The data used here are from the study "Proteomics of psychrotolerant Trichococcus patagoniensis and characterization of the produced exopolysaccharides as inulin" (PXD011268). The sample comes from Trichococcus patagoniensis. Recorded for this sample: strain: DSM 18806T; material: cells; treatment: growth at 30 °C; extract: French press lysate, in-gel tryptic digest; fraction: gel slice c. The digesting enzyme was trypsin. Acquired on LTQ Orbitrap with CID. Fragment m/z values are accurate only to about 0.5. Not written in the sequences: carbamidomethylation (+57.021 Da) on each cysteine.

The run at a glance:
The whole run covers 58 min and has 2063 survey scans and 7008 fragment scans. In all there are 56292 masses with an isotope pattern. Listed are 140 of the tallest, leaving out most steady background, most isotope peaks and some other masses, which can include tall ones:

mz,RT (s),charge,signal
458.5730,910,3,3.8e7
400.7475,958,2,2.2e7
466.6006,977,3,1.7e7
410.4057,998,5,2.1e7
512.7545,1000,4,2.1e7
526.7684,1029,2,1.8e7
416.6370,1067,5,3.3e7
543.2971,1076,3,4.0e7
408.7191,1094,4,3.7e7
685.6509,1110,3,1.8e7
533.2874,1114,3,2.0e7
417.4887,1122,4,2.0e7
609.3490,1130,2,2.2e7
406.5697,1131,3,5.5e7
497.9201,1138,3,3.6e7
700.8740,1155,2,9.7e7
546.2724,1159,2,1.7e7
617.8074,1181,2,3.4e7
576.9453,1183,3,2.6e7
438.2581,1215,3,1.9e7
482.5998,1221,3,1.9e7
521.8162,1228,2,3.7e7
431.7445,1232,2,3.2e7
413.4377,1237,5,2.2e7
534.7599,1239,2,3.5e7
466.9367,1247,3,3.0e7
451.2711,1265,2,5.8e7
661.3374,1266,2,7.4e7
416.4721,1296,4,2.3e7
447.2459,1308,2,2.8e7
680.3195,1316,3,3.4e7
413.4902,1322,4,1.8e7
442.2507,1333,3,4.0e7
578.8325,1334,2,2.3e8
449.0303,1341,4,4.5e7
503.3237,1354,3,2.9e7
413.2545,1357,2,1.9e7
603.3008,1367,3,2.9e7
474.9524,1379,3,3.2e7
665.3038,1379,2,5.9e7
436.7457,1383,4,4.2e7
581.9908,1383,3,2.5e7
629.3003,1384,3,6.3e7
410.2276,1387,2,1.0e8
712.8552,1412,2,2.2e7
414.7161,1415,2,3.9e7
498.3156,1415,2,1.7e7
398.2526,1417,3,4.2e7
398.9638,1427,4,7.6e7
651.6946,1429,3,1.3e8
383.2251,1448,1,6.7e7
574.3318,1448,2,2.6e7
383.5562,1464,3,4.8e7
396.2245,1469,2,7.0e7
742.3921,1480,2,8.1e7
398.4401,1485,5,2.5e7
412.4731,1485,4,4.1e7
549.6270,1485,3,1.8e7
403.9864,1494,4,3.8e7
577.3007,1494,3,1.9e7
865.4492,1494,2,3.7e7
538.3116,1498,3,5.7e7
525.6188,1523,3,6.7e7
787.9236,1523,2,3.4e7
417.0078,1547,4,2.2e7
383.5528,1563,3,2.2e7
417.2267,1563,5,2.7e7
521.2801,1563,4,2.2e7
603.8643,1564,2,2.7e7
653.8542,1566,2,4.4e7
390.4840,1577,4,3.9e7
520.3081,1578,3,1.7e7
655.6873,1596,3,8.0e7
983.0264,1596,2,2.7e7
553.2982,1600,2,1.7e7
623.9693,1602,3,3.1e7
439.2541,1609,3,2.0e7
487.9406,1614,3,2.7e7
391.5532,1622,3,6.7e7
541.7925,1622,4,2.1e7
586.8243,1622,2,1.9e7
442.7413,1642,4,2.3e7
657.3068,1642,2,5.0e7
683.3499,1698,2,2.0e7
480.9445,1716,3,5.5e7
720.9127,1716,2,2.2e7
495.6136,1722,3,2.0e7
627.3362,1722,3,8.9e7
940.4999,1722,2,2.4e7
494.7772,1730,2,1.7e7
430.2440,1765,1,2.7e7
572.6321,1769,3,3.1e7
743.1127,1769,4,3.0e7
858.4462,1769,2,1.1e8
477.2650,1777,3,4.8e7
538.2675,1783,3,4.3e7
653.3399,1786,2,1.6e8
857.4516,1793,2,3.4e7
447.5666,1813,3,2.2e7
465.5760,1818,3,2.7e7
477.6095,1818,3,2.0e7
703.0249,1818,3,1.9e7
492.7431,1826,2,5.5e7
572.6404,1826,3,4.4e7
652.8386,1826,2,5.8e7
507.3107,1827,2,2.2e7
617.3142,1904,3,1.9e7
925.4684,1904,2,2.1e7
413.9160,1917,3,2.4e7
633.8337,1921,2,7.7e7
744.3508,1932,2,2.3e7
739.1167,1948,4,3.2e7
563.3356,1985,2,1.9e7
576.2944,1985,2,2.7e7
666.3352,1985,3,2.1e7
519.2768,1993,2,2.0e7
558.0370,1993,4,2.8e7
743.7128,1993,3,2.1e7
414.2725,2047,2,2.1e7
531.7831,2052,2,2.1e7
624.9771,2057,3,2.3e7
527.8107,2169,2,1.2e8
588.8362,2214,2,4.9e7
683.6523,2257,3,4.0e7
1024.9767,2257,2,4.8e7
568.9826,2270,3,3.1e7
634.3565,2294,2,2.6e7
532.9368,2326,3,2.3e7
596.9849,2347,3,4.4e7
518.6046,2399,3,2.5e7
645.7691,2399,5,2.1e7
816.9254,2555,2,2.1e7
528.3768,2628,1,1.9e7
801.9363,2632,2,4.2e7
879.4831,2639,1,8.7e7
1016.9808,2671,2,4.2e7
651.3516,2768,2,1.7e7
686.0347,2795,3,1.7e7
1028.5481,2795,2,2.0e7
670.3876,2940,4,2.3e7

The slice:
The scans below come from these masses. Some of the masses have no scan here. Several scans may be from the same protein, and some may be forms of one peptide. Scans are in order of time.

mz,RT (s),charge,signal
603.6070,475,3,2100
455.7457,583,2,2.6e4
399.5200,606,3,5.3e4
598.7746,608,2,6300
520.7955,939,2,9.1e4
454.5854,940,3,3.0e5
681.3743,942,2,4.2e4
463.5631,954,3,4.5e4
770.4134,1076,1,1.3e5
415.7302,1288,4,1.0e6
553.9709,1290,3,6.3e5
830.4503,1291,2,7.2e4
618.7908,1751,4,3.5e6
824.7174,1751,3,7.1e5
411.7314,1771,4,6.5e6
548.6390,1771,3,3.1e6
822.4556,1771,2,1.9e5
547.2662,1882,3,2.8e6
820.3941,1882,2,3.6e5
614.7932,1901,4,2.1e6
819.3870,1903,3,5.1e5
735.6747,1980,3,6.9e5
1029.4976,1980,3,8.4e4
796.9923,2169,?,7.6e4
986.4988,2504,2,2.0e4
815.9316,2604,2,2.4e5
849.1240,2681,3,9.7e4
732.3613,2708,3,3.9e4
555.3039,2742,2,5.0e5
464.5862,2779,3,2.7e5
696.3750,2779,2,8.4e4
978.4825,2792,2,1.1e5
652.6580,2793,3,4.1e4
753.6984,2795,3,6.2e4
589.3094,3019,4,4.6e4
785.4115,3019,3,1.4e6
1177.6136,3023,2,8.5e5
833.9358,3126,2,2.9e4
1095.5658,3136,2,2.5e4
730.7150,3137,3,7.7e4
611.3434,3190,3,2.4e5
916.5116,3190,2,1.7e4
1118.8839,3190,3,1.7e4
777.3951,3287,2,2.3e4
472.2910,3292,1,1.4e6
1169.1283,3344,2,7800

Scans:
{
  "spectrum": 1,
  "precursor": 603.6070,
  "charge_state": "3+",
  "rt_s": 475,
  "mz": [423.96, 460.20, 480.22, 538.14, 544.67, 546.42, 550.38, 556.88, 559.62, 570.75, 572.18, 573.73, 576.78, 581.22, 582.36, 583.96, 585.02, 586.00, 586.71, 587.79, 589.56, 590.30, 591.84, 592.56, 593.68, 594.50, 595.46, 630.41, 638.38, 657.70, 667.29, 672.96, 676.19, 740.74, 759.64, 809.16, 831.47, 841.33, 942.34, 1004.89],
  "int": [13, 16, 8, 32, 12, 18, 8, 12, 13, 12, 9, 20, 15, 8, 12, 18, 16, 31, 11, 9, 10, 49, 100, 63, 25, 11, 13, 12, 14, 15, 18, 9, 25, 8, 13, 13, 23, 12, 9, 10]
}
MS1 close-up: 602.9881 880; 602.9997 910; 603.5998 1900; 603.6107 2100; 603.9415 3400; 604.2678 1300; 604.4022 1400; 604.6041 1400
Ranked matches:
1. KAEM[Oxidation]QDMQNSGNGQVR | weak, 50%
2. KAEMQDM[Oxidation]QNSGNGQVR | weak, 45%
Protein: Large ribosomal subunit assembly factor BipA (bipA, A0A2T5IRC9)
Peak annotations (best match):
y6 630.41
y8 831.47
y9^2 480.22
y13^2 740.74
y15^2 841.33
b10^2 590.30
b9-H2O^2 or b9-NH3^2 538.14

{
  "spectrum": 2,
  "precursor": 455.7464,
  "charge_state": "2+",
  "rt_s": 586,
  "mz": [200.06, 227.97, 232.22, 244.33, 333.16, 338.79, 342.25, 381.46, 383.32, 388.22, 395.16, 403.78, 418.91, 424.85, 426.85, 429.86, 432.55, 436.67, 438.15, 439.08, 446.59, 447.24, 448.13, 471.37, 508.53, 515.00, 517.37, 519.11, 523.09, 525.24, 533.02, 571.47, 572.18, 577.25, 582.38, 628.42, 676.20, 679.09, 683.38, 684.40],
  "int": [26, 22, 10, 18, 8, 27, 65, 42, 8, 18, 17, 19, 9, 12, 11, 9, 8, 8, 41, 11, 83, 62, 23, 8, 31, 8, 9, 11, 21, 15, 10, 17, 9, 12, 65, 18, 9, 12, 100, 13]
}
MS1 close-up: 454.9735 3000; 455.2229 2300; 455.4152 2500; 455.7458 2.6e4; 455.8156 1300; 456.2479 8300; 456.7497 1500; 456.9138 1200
Ranked matches:
1. NLTGHGVGR | very strong, 99%
Protein: Methionine aminopeptidase (map, A0A2T5IC76)
Peak annotations:
y2 232.22
y4 388.22
y5 525.24
y6 582.38
y7 683.38
y7^2 342.25
b2 227.97
b5 523.09
y7-H2O^2 333.16
a2 200.06
precursor-H2O^2 446.59
y7+i 684.40

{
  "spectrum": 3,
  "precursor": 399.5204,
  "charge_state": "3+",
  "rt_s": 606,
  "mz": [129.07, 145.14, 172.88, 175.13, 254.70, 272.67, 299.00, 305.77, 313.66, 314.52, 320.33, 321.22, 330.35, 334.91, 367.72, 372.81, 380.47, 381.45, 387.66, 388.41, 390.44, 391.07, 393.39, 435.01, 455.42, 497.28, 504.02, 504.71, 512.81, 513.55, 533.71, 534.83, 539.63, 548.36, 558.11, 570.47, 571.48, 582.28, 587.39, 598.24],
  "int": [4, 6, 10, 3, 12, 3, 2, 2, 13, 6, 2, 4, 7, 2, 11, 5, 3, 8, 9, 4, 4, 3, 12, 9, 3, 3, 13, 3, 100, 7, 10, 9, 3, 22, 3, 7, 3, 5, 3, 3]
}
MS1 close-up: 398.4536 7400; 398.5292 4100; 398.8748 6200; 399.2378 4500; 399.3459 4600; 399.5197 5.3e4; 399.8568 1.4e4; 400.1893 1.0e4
Ranked matches:
1. TADRNGFGCAK | very strong, 99%
Protein: UPF0210 protein C8U37_111108 (C8U37_111108, A0A2T5IJL5)
Peak annotations:
y4 435.01
y9^2 512.81
y10^2 548.36
b2 172.88
b5 558.11
precursor-H2O^3 393.39

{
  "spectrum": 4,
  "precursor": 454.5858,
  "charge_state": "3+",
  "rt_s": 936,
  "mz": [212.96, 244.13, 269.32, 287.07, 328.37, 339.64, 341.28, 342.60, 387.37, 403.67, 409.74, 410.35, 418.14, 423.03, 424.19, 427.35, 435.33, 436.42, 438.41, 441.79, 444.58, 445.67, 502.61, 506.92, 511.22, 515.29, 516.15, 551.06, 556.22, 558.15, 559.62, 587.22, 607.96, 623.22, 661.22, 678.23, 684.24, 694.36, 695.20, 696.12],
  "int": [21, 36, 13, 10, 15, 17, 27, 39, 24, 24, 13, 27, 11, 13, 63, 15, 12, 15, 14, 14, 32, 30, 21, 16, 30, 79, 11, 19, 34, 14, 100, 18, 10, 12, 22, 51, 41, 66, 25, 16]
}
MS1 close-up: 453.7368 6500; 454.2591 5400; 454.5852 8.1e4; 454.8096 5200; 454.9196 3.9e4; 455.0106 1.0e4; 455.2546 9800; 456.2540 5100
Ranked matches:
1. KVISQQYGVDPK | very strong, 99%
Protein: L-lactate dehydrogenase (C8U37_104131, A0A2T5INU9)
Peak annotations:
y2 244.13
y5 515.29
y6 678.23
y6^2 339.64
y7^2 403.67
y9^2 511.22
b3 341.28
b5 556.22
b6 684.24
b6^2 342.60
b7^2 424.19
b10^2 559.62
y5+i 516.15

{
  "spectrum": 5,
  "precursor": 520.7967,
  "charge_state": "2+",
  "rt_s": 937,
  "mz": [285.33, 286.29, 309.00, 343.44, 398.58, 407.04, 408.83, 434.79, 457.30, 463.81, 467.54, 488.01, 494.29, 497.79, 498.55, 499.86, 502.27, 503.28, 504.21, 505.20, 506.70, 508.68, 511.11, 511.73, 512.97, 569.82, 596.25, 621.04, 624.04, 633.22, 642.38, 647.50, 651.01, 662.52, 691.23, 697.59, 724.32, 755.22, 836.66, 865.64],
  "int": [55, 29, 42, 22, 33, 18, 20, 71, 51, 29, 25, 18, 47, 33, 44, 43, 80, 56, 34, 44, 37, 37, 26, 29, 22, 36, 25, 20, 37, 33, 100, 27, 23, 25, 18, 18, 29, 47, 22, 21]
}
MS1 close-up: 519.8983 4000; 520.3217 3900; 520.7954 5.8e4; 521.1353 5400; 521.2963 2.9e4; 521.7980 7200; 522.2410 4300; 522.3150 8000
Ranked matches:
1. TAILNQPQR | strong, 95%
Protein: Phosphoglycerate dehydrogenase-like enzyme (C8U37_10180, A0A2T5IQY6)
Peak annotations:
y5 642.38
y6 755.22
y7^2 434.79
precursor-H2O^2 511.73

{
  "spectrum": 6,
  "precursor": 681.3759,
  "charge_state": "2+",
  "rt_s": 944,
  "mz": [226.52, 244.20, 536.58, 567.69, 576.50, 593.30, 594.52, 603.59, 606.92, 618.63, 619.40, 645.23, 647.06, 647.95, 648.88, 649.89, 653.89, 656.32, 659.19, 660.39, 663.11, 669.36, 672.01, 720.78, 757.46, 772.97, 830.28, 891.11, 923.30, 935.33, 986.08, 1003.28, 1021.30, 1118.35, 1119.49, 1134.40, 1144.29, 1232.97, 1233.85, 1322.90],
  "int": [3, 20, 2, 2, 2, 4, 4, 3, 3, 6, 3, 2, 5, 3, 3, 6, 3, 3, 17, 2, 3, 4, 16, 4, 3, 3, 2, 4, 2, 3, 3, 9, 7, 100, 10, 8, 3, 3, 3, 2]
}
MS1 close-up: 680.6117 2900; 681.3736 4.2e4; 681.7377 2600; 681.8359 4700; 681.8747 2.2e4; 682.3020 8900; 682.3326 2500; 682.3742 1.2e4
Ranked matches:
1. KVISQQYGVDPK | strong, 90%
Protein: L-lactate dehydrogenase (C8U37_104131, A0A2T5INU9)
Peak annotations:
y2 244.20
y9 1021.30
y10 1134.40
y10^2 567.69
b10 1118.35
b7-NH3 830.28
a6 656.32
b9 or y9-H2O 1003.28
precursor-H2O^2 672.01
b10+i 1119.49

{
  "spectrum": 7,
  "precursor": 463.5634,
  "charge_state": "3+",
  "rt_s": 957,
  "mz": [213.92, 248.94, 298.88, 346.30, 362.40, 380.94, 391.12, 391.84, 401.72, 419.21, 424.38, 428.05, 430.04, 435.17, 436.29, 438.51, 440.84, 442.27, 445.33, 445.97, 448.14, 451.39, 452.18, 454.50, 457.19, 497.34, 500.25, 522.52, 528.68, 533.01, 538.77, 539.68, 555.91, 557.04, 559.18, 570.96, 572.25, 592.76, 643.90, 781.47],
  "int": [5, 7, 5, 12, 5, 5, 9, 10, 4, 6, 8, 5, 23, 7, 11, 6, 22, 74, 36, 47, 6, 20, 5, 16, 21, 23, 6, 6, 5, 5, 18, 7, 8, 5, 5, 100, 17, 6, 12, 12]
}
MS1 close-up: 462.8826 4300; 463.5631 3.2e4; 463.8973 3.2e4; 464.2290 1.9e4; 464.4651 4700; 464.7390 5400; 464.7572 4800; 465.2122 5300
Ranked matches:
1. TM[Oxidation]M[Oxidation]IVGAGHIGNR | very strong, 99%
Protein: Phosphoglycerate dehydrogenase-like enzyme (C8U37_10180, A0A2T5IQY6)
Peak annotations:
y3 346.30
y5^2 298.88
y8 781.47
y8^2 391.12
y9^2 440.84
y10^2 497.34
y11^2 570.96
y12^3 430.04
b2 248.94
b10^2 522.52
y4-NH3 442.27

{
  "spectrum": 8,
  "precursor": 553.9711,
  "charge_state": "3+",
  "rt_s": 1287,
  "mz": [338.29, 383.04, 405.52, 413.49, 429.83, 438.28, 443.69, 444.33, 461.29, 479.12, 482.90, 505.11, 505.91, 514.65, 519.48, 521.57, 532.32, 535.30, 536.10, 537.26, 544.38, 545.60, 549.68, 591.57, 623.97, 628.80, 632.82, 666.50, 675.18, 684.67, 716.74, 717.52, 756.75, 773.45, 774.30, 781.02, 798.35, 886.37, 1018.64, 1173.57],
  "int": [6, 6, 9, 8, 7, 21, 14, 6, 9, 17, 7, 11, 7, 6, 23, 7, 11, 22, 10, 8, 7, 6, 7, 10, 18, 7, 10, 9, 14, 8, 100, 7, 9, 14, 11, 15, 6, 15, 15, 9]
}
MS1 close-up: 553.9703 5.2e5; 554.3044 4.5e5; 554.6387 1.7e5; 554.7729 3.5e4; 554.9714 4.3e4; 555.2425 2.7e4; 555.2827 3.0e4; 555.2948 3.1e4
Ranked matches:
1. VKGEPM[Oxidation]DIVADTIKK | strong, 90%
Protein: UPF0210 protein C8U37_111108 (C8U37_111108, A0A2T5IJL5)
Peak annotations:
y6 675.18
y6^2 338.29
y11^2 623.97
y13^2 716.74
y14^2 781.02
b7 773.45
b8 886.37
b8^2 443.69

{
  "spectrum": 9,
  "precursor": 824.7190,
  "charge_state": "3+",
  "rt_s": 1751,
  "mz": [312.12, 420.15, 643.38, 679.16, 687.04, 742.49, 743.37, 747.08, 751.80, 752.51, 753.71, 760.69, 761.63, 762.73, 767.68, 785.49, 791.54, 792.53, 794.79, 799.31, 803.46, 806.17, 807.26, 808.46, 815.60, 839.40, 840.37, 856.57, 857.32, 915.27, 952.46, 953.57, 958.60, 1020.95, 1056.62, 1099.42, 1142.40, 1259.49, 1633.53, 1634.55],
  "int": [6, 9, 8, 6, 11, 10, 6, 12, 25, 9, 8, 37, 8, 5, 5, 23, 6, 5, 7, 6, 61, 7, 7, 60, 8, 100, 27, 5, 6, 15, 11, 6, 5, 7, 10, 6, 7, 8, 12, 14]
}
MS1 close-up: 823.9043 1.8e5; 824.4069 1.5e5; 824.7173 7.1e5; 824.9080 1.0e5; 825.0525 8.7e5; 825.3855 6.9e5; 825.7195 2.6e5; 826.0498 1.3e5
Ranked matches:
1. GGVM[Oxidation]ACSHVGGLSGSFIPVSEDHR | very strong, 99%
Protein: UPF0210 protein C8U37_111108 (C8U37_111108, A0A2T5IJL5)
Peak annotations:
y2 312.12
y5 643.38
y7 839.40
y7^2 420.15
y8 952.46
y9 1099.42
y19^2 1020.95
y20^2 1056.62
b7 679.16
b9 915.27
b12 1142.40
b15^2 687.04
b16^2 760.69
b17 1633.53
b16-H2O^2 751.80
b17-H2O^2 808.46
y6 or y14-NH3^2 742.49
y7+i 840.37
y8+i 953.57
b17+i 1634.55

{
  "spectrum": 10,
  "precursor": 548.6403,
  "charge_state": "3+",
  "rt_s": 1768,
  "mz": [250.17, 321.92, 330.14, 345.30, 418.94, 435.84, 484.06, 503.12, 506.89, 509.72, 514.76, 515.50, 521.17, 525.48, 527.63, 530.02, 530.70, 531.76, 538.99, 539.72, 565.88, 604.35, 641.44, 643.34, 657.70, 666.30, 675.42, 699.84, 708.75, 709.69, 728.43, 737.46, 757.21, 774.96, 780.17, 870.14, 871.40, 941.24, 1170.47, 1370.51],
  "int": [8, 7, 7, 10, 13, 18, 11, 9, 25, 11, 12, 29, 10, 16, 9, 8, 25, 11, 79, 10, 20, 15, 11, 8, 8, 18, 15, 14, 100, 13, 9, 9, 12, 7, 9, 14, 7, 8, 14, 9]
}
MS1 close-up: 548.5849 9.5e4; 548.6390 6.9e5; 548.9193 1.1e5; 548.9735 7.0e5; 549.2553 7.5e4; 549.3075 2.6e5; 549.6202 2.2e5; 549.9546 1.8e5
Relative to scan 8, this peptide measures about 15.99 Da lighter. Shared peaks include that scan's y6. Shifted by that mass, divided by the ion's charge: that scan's b7 to 757.21, b8^2 to 435.84, y13^2 to 708.75.
Ranked matches:
1. VKGEPMDIVADTIKK | strong, 90%
Protein: UPF0210 protein C8U37_111108 (C8U37_111108, A0A2T5IJL5)
Peak annotations:
y5 604.35
y6 675.42
y13^2 708.75
b6^2 321.92
b7 757.21
b8^2 435.84
b10^2 521.17
y13-H2O^2 699.84

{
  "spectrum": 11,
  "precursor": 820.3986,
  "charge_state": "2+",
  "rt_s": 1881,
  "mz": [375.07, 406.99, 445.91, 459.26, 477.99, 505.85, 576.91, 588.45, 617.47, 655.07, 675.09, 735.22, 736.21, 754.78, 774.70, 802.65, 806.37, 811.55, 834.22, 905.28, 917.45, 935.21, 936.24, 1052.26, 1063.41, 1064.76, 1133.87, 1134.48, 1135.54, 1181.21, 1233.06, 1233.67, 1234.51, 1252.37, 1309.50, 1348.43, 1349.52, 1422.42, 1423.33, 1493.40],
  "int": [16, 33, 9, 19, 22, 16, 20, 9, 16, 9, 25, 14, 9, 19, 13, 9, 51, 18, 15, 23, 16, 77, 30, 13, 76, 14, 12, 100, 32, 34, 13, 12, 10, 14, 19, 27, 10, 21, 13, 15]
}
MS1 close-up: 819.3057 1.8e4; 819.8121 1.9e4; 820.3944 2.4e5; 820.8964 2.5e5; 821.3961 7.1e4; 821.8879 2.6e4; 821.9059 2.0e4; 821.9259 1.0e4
Ranked matches:
1. MCDVAKEAFEAGLAK | very strong, 99%
Protein: Methionine aminopeptidase (map, A0A2T5IC76)
Peak annotations:
y5 459.26
y7 735.22
y8 806.37
y9 935.21
y10 1063.41
y11 1134.48
y12 1233.67
y12^2 617.47
y13 1348.43
y13^2 675.09
y14^2 754.78
b3 406.99
b4 505.85
b5 576.91
b7 834.22
b8 905.28
b9 1052.26
b10 1181.21
b11 1252.37
b12 1309.50
b12^2 655.07
b13 1422.42
b14 1493.40
a4 477.99
precursor-H2O^2 811.55
y7+i 736.21
y9+i 936.24
y11+i 1135.54
y12+i 1234.51
y13+i 1349.52
b13+i 1423.33

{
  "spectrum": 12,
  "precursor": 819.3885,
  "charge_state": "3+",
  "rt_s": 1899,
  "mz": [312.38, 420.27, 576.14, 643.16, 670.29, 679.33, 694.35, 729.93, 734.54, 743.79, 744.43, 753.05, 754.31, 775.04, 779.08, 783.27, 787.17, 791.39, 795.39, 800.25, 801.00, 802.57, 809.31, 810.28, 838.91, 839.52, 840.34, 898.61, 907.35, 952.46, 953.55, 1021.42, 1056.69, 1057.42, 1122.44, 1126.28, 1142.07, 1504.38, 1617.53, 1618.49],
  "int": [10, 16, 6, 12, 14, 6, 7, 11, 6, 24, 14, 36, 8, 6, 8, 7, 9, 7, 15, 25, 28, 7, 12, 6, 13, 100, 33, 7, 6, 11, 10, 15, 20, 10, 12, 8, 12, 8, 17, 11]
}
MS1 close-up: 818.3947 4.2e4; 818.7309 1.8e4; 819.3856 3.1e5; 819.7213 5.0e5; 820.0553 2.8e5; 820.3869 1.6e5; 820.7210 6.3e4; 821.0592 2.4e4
Relative to scan 9, the neutral mass is about 15.99 Da lighter. Recurring here: that scan's y5, y7, y7^2, y8, y19^2 and y20^2. Shifted by that mass, divided by the ion's charge: scan 9's b12 to 1126.28, b15^2 to 679.33, b16^2 to 753.05, b17 to 1617.53.
Ranked matches:
1. GGVMACSHVGGLSGSFIPVSEDHR | very strong, 99%
Protein: UPF0210 protein C8U37_111108 (C8U37_111108, A0A2T5IJL5)
Peak annotations:
y5 643.16
y7 839.52
y7^2 420.27
y8 952.46
y15^2 779.08
y19^2 1021.42
y20^2 1056.69
y21^2 1122.44
b6 576.14
b8 800.25
b12 1126.28
b15^2 679.33
b16 1504.38
b16^2 753.05
b17 1617.53
b17^2 809.31
b19^2 907.35
b8-NH3 783.27
b15-H2O^2 670.29
b16-H2O^2 743.79
b19-H2O^2 898.61
y7+i 840.34
b17+i 1618.49

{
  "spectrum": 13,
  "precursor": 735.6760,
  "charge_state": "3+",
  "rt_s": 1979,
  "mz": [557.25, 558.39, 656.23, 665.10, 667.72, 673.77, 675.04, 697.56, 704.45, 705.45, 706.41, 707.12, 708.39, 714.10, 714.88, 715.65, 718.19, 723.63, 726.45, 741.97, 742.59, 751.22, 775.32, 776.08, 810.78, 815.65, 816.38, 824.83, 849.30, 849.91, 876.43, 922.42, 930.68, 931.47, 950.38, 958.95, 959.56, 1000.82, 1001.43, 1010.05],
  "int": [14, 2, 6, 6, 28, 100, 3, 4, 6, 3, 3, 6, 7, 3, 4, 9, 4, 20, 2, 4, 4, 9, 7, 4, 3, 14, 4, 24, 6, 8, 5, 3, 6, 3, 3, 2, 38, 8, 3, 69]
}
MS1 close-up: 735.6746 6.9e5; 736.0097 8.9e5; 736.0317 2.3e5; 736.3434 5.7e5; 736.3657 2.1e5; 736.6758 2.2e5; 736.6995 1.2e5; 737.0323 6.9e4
Ranked matches:
1. SVTGYM[Oxidation]M[Oxidation]GEHGFTAFPVVSR | very strong, 99%
Protein: L-lactate dehydrogenase (C8U37_104131, A0A2T5INU9)
Peak annotations:
y5 557.25
y6 704.45
y7 775.32
y8 876.43
y15^2 849.30
y17^2 959.56
y18^2 1010.05
b13^2 715.65
b14^2 751.22
b15^2 824.83
y18-H2O^3 667.72
b15-H2O^2 815.65
y12^2 or y18^3 673.77
y5+i 558.39
y6+i 705.45

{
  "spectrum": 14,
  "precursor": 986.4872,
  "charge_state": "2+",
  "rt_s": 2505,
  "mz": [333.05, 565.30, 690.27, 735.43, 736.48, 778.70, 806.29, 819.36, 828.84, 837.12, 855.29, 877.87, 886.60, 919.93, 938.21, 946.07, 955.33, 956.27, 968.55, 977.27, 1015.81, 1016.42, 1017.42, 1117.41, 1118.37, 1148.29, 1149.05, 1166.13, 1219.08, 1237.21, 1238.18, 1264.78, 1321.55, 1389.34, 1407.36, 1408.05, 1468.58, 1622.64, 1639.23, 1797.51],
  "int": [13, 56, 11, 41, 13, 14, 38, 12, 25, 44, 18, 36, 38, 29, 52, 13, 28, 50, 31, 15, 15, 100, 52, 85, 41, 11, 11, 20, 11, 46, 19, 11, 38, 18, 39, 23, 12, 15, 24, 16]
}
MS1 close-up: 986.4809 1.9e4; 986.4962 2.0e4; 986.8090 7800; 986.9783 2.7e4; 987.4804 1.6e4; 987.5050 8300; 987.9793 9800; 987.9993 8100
Ranked matches:
1. SIDTSM[Oxidation]GFTPLAGITMGTR | very strong, 99%
Protein: Acetate kinase (ackA, A0A2T5IR71)
Peak annotations:
y3 333.05
y5 565.30
y7 735.43
y8 806.29
y10 1016.42
y11 1117.41
y12 1264.78
y13 1321.55
y14 1468.58
y15^2 778.70
y16^2 828.84
y17^2 886.60
b8 855.29
b9 956.27
b12 1237.21
b14 1407.36
b18 1797.51
b7-H2O 690.27
b8-H2O 837.12
b9-H2O 938.21
b11-H2O 1148.29
precursor-H2O^2 977.27
y7+i 736.48
y10+i 1017.42
y11+i 1118.37
b12+i 1238.18

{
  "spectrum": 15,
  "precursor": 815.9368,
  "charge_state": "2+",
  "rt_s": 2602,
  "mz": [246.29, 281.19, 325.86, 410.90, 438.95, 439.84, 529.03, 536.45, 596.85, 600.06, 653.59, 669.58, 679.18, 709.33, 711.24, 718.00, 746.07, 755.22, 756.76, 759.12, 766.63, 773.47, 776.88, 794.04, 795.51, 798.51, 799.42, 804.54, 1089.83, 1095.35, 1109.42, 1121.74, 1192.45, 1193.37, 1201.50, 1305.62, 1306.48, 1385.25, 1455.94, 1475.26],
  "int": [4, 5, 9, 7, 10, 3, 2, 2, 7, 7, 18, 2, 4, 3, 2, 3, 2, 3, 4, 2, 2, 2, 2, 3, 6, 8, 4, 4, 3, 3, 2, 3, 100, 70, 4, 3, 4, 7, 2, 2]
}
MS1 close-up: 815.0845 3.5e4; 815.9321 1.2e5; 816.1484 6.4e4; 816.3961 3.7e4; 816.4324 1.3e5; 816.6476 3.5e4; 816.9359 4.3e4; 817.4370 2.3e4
Ranked matches:
1. VLLIPTDEEMMIAR | strong, 90%
Protein: Acetate kinase (ackA, A0A2T5IR71)
Peak annotations:
y2 246.29
y9 1095.35
y10 1192.45
y10^2 596.85
y11 1305.62
y11^2 653.59
b3 325.86
b4 438.95
b5 536.45
b4+i 439.84
y10+i 1193.37

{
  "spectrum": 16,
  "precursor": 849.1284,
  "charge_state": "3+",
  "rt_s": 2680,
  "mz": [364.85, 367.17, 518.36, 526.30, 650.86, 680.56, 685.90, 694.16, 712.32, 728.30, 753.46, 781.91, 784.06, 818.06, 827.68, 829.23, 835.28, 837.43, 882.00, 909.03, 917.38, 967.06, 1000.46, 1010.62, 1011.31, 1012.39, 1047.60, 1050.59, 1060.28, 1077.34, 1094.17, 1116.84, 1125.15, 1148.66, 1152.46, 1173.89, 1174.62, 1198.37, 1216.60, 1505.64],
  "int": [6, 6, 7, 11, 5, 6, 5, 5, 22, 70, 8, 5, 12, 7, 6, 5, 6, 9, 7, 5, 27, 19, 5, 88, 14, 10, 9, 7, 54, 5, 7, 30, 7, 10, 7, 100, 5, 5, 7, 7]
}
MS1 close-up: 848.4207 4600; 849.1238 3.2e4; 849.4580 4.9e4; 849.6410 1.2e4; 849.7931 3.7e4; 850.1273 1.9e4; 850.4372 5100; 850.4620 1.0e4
Ranked matches:
1. AKNLVSVAQEIEDTYGVPITNKR | very strong, 99%
Protein: UPF0210 protein C8U37_111108 (C8U37_111108, A0A2T5IJL5)
Peak annotations:
y4 518.36
y6 728.30
y6^2 364.85
y7 827.68
y9 1047.60
y10 1148.66
y13 1505.64
y13^2 753.46
y14^2 818.06
y15^2 882.00
y16^2 917.38
y17^2 967.06
y18^2 1010.62
y19^2 1060.28
y20^2 1116.84
y21^2 1173.89
b5 526.30
b7 712.32

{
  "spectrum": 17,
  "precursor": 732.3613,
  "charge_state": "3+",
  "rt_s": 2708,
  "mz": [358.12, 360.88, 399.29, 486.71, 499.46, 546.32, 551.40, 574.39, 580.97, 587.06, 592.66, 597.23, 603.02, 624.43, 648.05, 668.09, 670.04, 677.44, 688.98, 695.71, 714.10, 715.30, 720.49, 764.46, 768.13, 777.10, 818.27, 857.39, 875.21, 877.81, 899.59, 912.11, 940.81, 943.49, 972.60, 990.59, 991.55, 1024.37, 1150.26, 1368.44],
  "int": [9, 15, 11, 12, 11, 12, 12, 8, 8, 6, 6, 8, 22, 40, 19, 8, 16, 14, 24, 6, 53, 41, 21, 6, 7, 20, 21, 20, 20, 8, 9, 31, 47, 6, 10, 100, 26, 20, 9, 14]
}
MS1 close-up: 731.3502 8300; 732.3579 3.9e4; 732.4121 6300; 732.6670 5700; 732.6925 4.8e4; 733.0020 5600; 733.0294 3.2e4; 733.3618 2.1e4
Ranked matches:
1. TITMGISLLDCIDSDGEKAR | strong, 90%
Protein: UPF0210 protein C8U37_111108 (C8U37_111108, A0A2T5IJL5)
Peak annotations:
y9 990.59
y16^2 875.21
y17^2 940.81
b15^2 818.27
y9-H2O 972.60
y11-H2O^2 624.43
y9+i 991.55

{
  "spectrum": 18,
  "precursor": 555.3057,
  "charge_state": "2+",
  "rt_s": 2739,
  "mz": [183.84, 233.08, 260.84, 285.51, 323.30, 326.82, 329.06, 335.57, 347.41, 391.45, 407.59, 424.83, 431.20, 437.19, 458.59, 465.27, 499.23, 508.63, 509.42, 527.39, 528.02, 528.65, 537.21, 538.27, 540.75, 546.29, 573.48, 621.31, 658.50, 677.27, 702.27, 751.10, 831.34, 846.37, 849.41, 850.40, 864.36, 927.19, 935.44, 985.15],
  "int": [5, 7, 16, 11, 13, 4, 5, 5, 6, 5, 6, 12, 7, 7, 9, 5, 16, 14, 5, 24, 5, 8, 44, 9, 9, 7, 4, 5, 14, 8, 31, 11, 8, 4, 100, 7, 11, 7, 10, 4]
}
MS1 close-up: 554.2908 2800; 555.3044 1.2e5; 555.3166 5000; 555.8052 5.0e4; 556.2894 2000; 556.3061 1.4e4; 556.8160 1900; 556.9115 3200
Ranked matches:
1. LFFEDLVAR | very strong, 99%
Protein: Putative glutamine amidotransferase (C8U37_1125, A0A2T5IIT3)
Peak annotations:
y6 702.27
y7 849.41
y8^2 499.23
b4 537.21
b7 864.36
b8 935.44
y7-H2O 831.34
b7-H2O 846.37
a2 233.08
precursor-H2O^2 546.29
b4+i 538.27
y7+i 850.40

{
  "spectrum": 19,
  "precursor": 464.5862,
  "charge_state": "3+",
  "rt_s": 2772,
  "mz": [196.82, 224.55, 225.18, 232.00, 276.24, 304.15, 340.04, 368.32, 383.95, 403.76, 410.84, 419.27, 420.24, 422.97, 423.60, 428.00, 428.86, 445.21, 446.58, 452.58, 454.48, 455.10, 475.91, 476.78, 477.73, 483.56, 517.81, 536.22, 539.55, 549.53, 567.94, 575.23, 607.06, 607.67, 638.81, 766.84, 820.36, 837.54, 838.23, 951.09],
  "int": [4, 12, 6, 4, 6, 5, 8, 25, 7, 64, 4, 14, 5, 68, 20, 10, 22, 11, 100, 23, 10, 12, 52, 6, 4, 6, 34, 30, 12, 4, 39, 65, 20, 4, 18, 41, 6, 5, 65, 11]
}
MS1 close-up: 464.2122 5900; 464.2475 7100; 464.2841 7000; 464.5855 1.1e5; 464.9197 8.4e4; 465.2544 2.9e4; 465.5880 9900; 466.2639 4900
Ranked matches:
1. ELDDIAKALFEK | very strong, 99%
Protein: Methionine aminopeptidase (map, A0A2T5IC76)
Peak annotations:
y2 276.24
y3 422.97
y4 536.22
y5 607.06
y5^2 304.15
y6^2 368.32
y7^2 403.76
y9^2 517.81
y10^2 575.23
b8^2 428.86
b3-H2O 340.04
b4-H2O 455.10

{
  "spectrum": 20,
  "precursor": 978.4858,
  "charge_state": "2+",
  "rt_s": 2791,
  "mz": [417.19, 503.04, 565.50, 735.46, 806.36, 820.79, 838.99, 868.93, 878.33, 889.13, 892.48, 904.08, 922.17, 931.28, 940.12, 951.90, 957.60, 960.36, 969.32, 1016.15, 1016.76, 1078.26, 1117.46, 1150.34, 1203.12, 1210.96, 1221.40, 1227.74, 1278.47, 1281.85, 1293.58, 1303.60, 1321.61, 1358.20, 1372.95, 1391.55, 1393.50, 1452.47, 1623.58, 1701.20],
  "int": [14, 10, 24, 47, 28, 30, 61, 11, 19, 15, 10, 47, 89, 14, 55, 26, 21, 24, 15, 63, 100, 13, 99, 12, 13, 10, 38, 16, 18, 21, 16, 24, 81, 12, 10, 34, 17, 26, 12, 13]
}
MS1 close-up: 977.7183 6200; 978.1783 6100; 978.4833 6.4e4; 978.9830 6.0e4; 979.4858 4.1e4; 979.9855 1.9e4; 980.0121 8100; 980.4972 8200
Compared with scan 14, this peptide measures about 16.00 Da lighter. Recurring here: scan 14's y7, y8, y10, y11 and y13. Moved by the same mass: scan 14's b8 to 838.99, b9 to 940.12, b12 to 1221.40, b14 to 1391.55, y14 to 1452.47.
Ranked matches:
1. SIDTSMGFTPLAGITMGTR | very strong, 99%
Protein: Acetate kinase (ackA, A0A2T5IR71)
Peak annotations:
y7 735.46
y8 806.36
y10 1016.76
y11 1117.46
y13 1321.61
y14 1452.47
y16^2 820.79
y17^2 878.33
b4 417.19
b8 838.99
b9 940.12
b11 1150.34
b12 1221.40
b13 1278.47
b14 1391.55
b16 1623.58
y13-H2O 1303.60
b9-H2O 922.17
precursor-H2O^2 969.32

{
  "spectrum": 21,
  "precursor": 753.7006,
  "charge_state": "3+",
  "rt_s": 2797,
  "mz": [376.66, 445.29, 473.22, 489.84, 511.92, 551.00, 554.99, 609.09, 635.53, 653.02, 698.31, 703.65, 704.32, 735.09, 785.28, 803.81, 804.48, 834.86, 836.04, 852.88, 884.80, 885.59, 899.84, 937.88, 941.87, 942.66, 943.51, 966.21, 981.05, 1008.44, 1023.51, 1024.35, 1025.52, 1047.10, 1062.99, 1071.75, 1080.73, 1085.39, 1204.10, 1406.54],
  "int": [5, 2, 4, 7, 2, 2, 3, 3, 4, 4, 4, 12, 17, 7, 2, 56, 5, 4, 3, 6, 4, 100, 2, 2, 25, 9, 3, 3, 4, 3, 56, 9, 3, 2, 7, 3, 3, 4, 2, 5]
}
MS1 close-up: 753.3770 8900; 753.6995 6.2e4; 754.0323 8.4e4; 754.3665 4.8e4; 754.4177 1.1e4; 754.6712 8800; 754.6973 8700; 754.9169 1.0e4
Ranked matches:
1. VNYLYSIPMDYYEKYAAR | strong, 90%
Protein: Acetate kinase (ackA, A0A2T5IR71)
Peak annotations:
y11 1406.54
y11^2 704.32
y13^2 803.81
y14^2 885.59
y15^2 941.87
y16^2 1023.51
b4 489.84
b5 653.02

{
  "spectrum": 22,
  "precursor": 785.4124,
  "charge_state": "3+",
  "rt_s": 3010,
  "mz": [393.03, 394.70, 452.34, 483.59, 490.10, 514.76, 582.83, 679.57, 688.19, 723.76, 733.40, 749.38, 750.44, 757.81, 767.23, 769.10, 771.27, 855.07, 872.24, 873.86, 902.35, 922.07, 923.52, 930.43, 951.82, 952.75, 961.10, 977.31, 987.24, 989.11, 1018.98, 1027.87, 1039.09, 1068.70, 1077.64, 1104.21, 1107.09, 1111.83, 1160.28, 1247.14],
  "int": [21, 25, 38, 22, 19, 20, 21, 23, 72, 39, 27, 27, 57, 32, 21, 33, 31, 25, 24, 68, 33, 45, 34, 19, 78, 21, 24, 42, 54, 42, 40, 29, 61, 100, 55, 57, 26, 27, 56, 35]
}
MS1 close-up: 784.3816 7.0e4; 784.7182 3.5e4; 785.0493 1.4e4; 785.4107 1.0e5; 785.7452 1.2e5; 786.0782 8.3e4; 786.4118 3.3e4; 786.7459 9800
Ranked matches:
1. ISVTPIALIAGASDDTDYVAYAK | strong, 90%
Protein: UPF0210 protein C8U37_111108 (C8U37_111108, A0A2T5IJL5)
Peak annotations:
y4 452.34
y8 930.43
y10 1160.28
y11 1247.14
y13^2 688.19
y14^2 723.76
y17^2 872.24
y19^2 977.31
y20^2 1027.87
y21^2 1077.64
b10^2 490.10
b18^2 902.35
b19^2 951.82
b20^2 987.24
b22^2 1104.21
y22-H2O^2 1111.83
a8 767.23

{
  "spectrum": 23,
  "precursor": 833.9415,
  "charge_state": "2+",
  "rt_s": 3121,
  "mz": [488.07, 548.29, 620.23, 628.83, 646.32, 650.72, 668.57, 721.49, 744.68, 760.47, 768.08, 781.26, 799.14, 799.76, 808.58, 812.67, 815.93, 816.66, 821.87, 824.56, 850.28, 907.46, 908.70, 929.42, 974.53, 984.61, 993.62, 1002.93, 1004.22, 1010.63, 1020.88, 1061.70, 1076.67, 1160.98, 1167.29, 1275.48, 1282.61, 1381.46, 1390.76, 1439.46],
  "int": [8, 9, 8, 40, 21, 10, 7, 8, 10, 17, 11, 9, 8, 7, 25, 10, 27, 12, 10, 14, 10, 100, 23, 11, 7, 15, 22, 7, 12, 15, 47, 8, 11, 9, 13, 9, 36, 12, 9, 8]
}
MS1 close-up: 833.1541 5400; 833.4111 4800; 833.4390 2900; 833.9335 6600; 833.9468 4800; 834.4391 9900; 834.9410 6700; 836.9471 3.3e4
Ranked matches:
1. EVGVDFIGGFSALVEK | very strong, 99%
Protein: UPF0210 protein C8U37_111108 (C8U37_111108, A0A2T5IJL5)
Peak annotations:
y4 488.07
y6 646.32
y8 850.28
y9 907.46
y10 1020.88
y12 1282.61
y13 1381.46
b7 760.47
b8-H2O 799.14

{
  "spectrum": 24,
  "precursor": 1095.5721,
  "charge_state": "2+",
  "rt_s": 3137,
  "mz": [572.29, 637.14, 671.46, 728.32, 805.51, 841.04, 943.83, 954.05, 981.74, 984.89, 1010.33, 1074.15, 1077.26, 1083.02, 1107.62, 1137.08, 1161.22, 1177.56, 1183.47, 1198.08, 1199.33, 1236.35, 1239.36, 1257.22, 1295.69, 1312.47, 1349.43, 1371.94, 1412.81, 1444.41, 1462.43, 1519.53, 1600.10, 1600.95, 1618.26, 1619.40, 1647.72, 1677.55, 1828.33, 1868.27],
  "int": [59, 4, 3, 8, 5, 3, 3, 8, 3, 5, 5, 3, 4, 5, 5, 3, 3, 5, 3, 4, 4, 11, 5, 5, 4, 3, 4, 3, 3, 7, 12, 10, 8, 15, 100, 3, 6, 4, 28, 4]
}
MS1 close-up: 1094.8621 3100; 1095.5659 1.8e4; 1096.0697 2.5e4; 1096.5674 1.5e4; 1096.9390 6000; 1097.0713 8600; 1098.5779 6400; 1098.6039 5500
Ranked matches:
1. NLVSVAQEIEDTYGVPITNK | strong, 90%
Protein: UPF0210 protein C8U37_111108 (C8U37_111108, A0A2T5IJL5)
Peak annotations:
y5 572.29
y7 728.32
y11 1236.35
y12 1349.43
y15 1677.55
y18^2 981.74
b8 841.04
b9 954.05
b13 1462.43
b14 1519.53
b13-H2O 1444.41

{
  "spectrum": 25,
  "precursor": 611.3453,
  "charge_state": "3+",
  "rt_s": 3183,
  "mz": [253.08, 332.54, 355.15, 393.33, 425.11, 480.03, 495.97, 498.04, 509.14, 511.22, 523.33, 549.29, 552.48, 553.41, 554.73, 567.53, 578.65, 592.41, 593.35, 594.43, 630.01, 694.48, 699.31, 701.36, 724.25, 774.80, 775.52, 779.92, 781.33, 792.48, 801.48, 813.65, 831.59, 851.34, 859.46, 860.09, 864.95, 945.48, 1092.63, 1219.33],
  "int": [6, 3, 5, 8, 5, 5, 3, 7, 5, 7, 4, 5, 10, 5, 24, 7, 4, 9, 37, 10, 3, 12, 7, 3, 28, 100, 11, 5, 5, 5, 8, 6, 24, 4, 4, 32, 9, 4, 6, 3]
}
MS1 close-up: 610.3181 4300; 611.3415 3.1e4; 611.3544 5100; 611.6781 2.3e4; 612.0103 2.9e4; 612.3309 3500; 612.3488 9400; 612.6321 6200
Ranked matches:
1. LGITDINEFVDILNKK | strong, 90%
Protein: Acetate kinase (ackA, A0A2T5IR71)
Peak annotations:
y12^2 724.25
y13^2 774.80
y14^2 831.59
y14^3 554.73
y15^2 860.09

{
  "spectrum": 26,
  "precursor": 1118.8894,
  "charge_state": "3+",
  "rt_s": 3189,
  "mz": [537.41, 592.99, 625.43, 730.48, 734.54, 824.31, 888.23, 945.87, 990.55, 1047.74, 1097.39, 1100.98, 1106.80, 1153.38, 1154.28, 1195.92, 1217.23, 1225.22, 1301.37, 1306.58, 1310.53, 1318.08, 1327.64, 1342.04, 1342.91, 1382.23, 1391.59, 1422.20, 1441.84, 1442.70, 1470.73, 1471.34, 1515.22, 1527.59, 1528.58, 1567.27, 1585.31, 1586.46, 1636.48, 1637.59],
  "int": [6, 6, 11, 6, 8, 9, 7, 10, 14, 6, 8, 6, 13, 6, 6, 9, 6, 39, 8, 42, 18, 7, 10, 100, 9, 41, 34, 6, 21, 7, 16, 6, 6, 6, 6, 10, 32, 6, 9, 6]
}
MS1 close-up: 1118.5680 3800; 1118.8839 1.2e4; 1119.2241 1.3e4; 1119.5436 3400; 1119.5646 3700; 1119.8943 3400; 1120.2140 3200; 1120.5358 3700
Ranked matches:
1. ALDNGTVAYAALDVFDEEPLPAASPLWNHEK as its M+1 isotope | strong, 85%
2. ALDN[Deamidated]GTVAYAALDVFDEEPLPAASPLWNHEK | very weak, 5%
Protein: Phosphoglycerate dehydrogenase-like enzyme (C8U37_10180, A0A2T5IQY6)
Peak annotations (best match):
y11^2 625.43
y13^2 730.48
y17^2 990.55
y19^2 1097.39
y22^2 1225.22
y23^2 1306.58
y24^2 1342.04
y25^2 1391.59
y27^2 1470.73
y28^2 1527.59
y29^2 1585.31
b11 1047.74
y13-H2O 1441.84

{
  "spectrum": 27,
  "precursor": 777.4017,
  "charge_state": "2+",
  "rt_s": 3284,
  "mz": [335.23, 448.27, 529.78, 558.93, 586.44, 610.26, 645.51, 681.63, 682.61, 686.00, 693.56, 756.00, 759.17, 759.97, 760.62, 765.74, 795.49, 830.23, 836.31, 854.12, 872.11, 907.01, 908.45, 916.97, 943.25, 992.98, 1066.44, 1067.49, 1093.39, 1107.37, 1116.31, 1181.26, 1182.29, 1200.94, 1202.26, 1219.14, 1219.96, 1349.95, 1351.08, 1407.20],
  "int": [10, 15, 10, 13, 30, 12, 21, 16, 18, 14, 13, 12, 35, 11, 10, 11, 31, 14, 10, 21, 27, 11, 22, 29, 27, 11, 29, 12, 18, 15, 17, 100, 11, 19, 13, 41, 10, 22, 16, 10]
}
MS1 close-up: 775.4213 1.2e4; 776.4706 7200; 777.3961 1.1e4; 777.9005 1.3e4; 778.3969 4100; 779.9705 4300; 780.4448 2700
Ranked matches:
1. SGDIDASLIAYLMGK | very strong, 99%
Protein: Acetate kinase (ackA, A0A2T5IR71)
Peak annotations:
y3 335.23
y4 448.27
y7 795.49
y8 908.45
y10 1066.44
y11 1181.26
b6 558.93
b8 759.17
b9 872.11
b10 943.25
b9-H2O 854.12
y10+i 1067.49
y11+i 1182.29

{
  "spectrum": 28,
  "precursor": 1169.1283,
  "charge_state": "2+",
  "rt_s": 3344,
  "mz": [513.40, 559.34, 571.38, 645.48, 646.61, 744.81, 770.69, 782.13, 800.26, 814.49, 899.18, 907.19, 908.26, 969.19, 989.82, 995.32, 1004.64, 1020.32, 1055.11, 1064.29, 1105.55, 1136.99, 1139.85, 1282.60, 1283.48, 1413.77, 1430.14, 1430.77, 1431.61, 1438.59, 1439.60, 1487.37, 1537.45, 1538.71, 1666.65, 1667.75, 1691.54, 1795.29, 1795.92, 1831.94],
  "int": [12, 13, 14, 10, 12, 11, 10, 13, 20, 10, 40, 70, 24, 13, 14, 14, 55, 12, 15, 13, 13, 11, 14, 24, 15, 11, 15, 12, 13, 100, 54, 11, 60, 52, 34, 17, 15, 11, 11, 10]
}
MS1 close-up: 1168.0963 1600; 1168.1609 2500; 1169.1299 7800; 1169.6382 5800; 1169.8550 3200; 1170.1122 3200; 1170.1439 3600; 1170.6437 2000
Ranked matches:
1. TLDAAAKEVGVDFIGGFSALVEK | very strong, 99%
Protein: UPF0210 protein C8U37_111108 (C8U37_111108, A0A2T5IJL5)
Peak annotations:
y5 559.34
y9 907.19
y10 1020.32
y12 1282.60
y14 1438.59
y15 1537.45
y16 1666.65
y19^2 969.19
y20^2 1004.64
b8 800.26
b9 899.18
b11 1055.11
b15 1487.37
b17 1691.54
y20-H2O^2 995.32
b8-H2O 782.13
y9+i 908.26
y12+i 1283.48
y14+i 1439.60
y16+i 1667.75

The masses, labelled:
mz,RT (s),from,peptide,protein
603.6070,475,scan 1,KAEM[Oxidation]QDMQNSGNGQVR (site uncertain),bipA
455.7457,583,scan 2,NLTGHGVGR,map
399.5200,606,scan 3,TADRNGFGCAK,UPF0210 protein C8U37_111108 (A0A2T5IJL5)
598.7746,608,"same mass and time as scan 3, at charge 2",TADRNGFGCAK,UPF0210 protein C8U37_111108 (A0A2T5IJL5)
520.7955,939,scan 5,TAILNQPQR,Phosphoglycerate dehydrogenase-like enzyme (A0A2T5IQY6)
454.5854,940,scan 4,KVISQQYGVDPK,L-lactate dehydrogenase (A0A2T5INU9)
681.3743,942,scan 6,KVISQQYGVDPK,L-lactate dehydrogenase (A0A2T5INU9)
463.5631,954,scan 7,TM[Oxidation]M[Oxidation]IVGAGHIGNR,Phosphoglycerate dehydrogenase-like enzyme (A0A2T5IQY6)
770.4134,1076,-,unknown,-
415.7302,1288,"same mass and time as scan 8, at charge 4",VKGEPM[Oxidation]DIVADTIKK,UPF0210 protein C8U37_111108 (A0A2T5IJL5)
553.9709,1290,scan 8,VKGEPM[Oxidation]DIVADTIKK,UPF0210 protein C8U37_111108 (A0A2T5IJL5)
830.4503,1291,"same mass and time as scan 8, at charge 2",VKGEPM[Oxidation]DIVADTIKK,UPF0210 protein C8U37_111108 (A0A2T5IJL5)
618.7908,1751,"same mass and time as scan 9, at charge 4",GGVM[Oxidation]ACSHVGGLSGSFIPVSEDHR,UPF0210 protein C8U37_111108 (A0A2T5IJL5)
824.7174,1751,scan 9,GGVM[Oxidation]ACSHVGGLSGSFIPVSEDHR,UPF0210 protein C8U37_111108 (A0A2T5IJL5)
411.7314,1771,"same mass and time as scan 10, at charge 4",VKGEPMDIVADTIKK,UPF0210 protein C8U37_111108 (A0A2T5IJL5)
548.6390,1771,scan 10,VKGEPMDIVADTIKK,UPF0210 protein C8U37_111108 (A0A2T5IJL5)
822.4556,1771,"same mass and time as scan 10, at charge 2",VKGEPMDIVADTIKK,UPF0210 protein C8U37_111108 (A0A2T5IJL5)
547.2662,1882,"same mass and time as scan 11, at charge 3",MCDVAKEAFEAGLAK,map
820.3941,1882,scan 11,MCDVAKEAFEAGLAK,map
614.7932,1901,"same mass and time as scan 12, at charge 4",GGVMACSHVGGLSGSFIPVSEDHR,UPF0210 protein C8U37_111108 (A0A2T5IJL5)
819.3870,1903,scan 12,GGVMACSHVGGLSGSFIPVSEDHR,UPF0210 protein C8U37_111108 (A0A2T5IJL5)
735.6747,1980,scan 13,SVTGYM[Oxidation]M[Oxidation]GEHGFTAFPVVSR,L-lactate dehydrogenase (A0A2T5INU9)
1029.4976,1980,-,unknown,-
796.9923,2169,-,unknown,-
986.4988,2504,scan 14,SIDTSM[Oxidation]GFTPLAGITMGTR,ackA
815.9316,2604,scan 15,VLLIPTDEEMMIAR,ackA
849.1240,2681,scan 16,AKNLVSVAQEIEDTYGVPITNKR,UPF0210 protein C8U37_111108 (A0A2T5IJL5)
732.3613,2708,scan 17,TITMGISLLDCIDSDGEKAR,UPF0210 protein C8U37_111108 (A0A2T5IJL5)
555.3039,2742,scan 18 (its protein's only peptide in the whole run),LFFEDLVAR,Putative glutamine amidotransferase (A0A2T5IIT3) (rests on one peptide)
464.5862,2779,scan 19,ELDDIAKALFEK,map
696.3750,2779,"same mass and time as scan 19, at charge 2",ELDDIAKALFEK,map
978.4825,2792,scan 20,SIDTSMGFTPLAGITMGTR,ackA
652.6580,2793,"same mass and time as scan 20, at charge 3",SIDTSMGFTPLAGITMGTR,ackA
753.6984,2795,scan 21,VNYLYSIPMDYYEKYAAR,ackA
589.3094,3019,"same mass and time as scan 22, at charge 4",ISVTPIALIAGASDDTDYVAYAK,UPF0210 protein C8U37_111108 (A0A2T5IJL5)
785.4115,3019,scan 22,ISVTPIALIAGASDDTDYVAYAK,UPF0210 protein C8U37_111108 (A0A2T5IJL5)
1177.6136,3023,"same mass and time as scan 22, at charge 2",ISVTPIALIAGASDDTDYVAYAK,UPF0210 protein C8U37_111108 (A0A2T5IJL5)
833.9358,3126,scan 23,EVGVDFIGGFSALVEK,UPF0210 protein C8U37_111108 (A0A2T5IJL5)
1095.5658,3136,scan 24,NLVSVAQEIEDTYGVPITNK,UPF0210 protein C8U37_111108 (A0A2T5IJL5)
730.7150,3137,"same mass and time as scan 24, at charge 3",NLVSVAQEIEDTYGVPITNK,UPF0210 protein C8U37_111108 (A0A2T5IJL5)
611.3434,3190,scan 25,LGITDINEFVDILNKK,ackA
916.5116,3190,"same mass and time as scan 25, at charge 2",LGITDINEFVDILNKK,ackA
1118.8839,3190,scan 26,ALDNGTVAYAALDVFDEEPLPAASPLWNHEK as its M+1 isotope,Phosphoglycerate dehydrogenase-like enzyme (A0A2T5IQY6)
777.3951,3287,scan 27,SGDIDASLIAYLMGK,ackA
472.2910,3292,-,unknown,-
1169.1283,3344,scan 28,TLDAAAKEVGVDFIGGFSALVEK,UPF0210 protein C8U37_111108 (A0A2T5IJL5)

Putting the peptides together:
- Scans 2, 11 and 19: 3 peptides of Methionine aminopeptidase (map, A0A2T5IC76). These scans cover residues 38-49, 121-135 and 163-171 of its 247 residues.
- Scans 3, 8, 9, 10, 12, 16, 17, 22, 23, 24 and 28: 9 peptides of UPF0210 protein C8U37_111108 (C8U37_111108, A0A2T5IJL5). These scans cover residues 23-42, 53-121, 176-186, 231-245 and 317-340 of its 452 residues.
- Scans 4, 6 and 13: 2 peptides of L-lactate dehydrogenase (C8U37_104131, A0A2T5INU9). These scans cover residues 163-194 of its 327 residues.
- Scans 5, 7 and 26: 3 peptides of Phosphoglycerate dehydrogenase-like enzyme (C8U37_10180, A0A2T5IQY6). These scans cover residues 117-125, 140-152 and 241-271 of its 317 residues.
- Scans 14, 15, 20, 21, 25 and 27: 5 peptides of Acetate kinase (ackA, A0A2T5IR71). These scans cover residues 157-174, 222-271 and 377-390 of its 396 residues.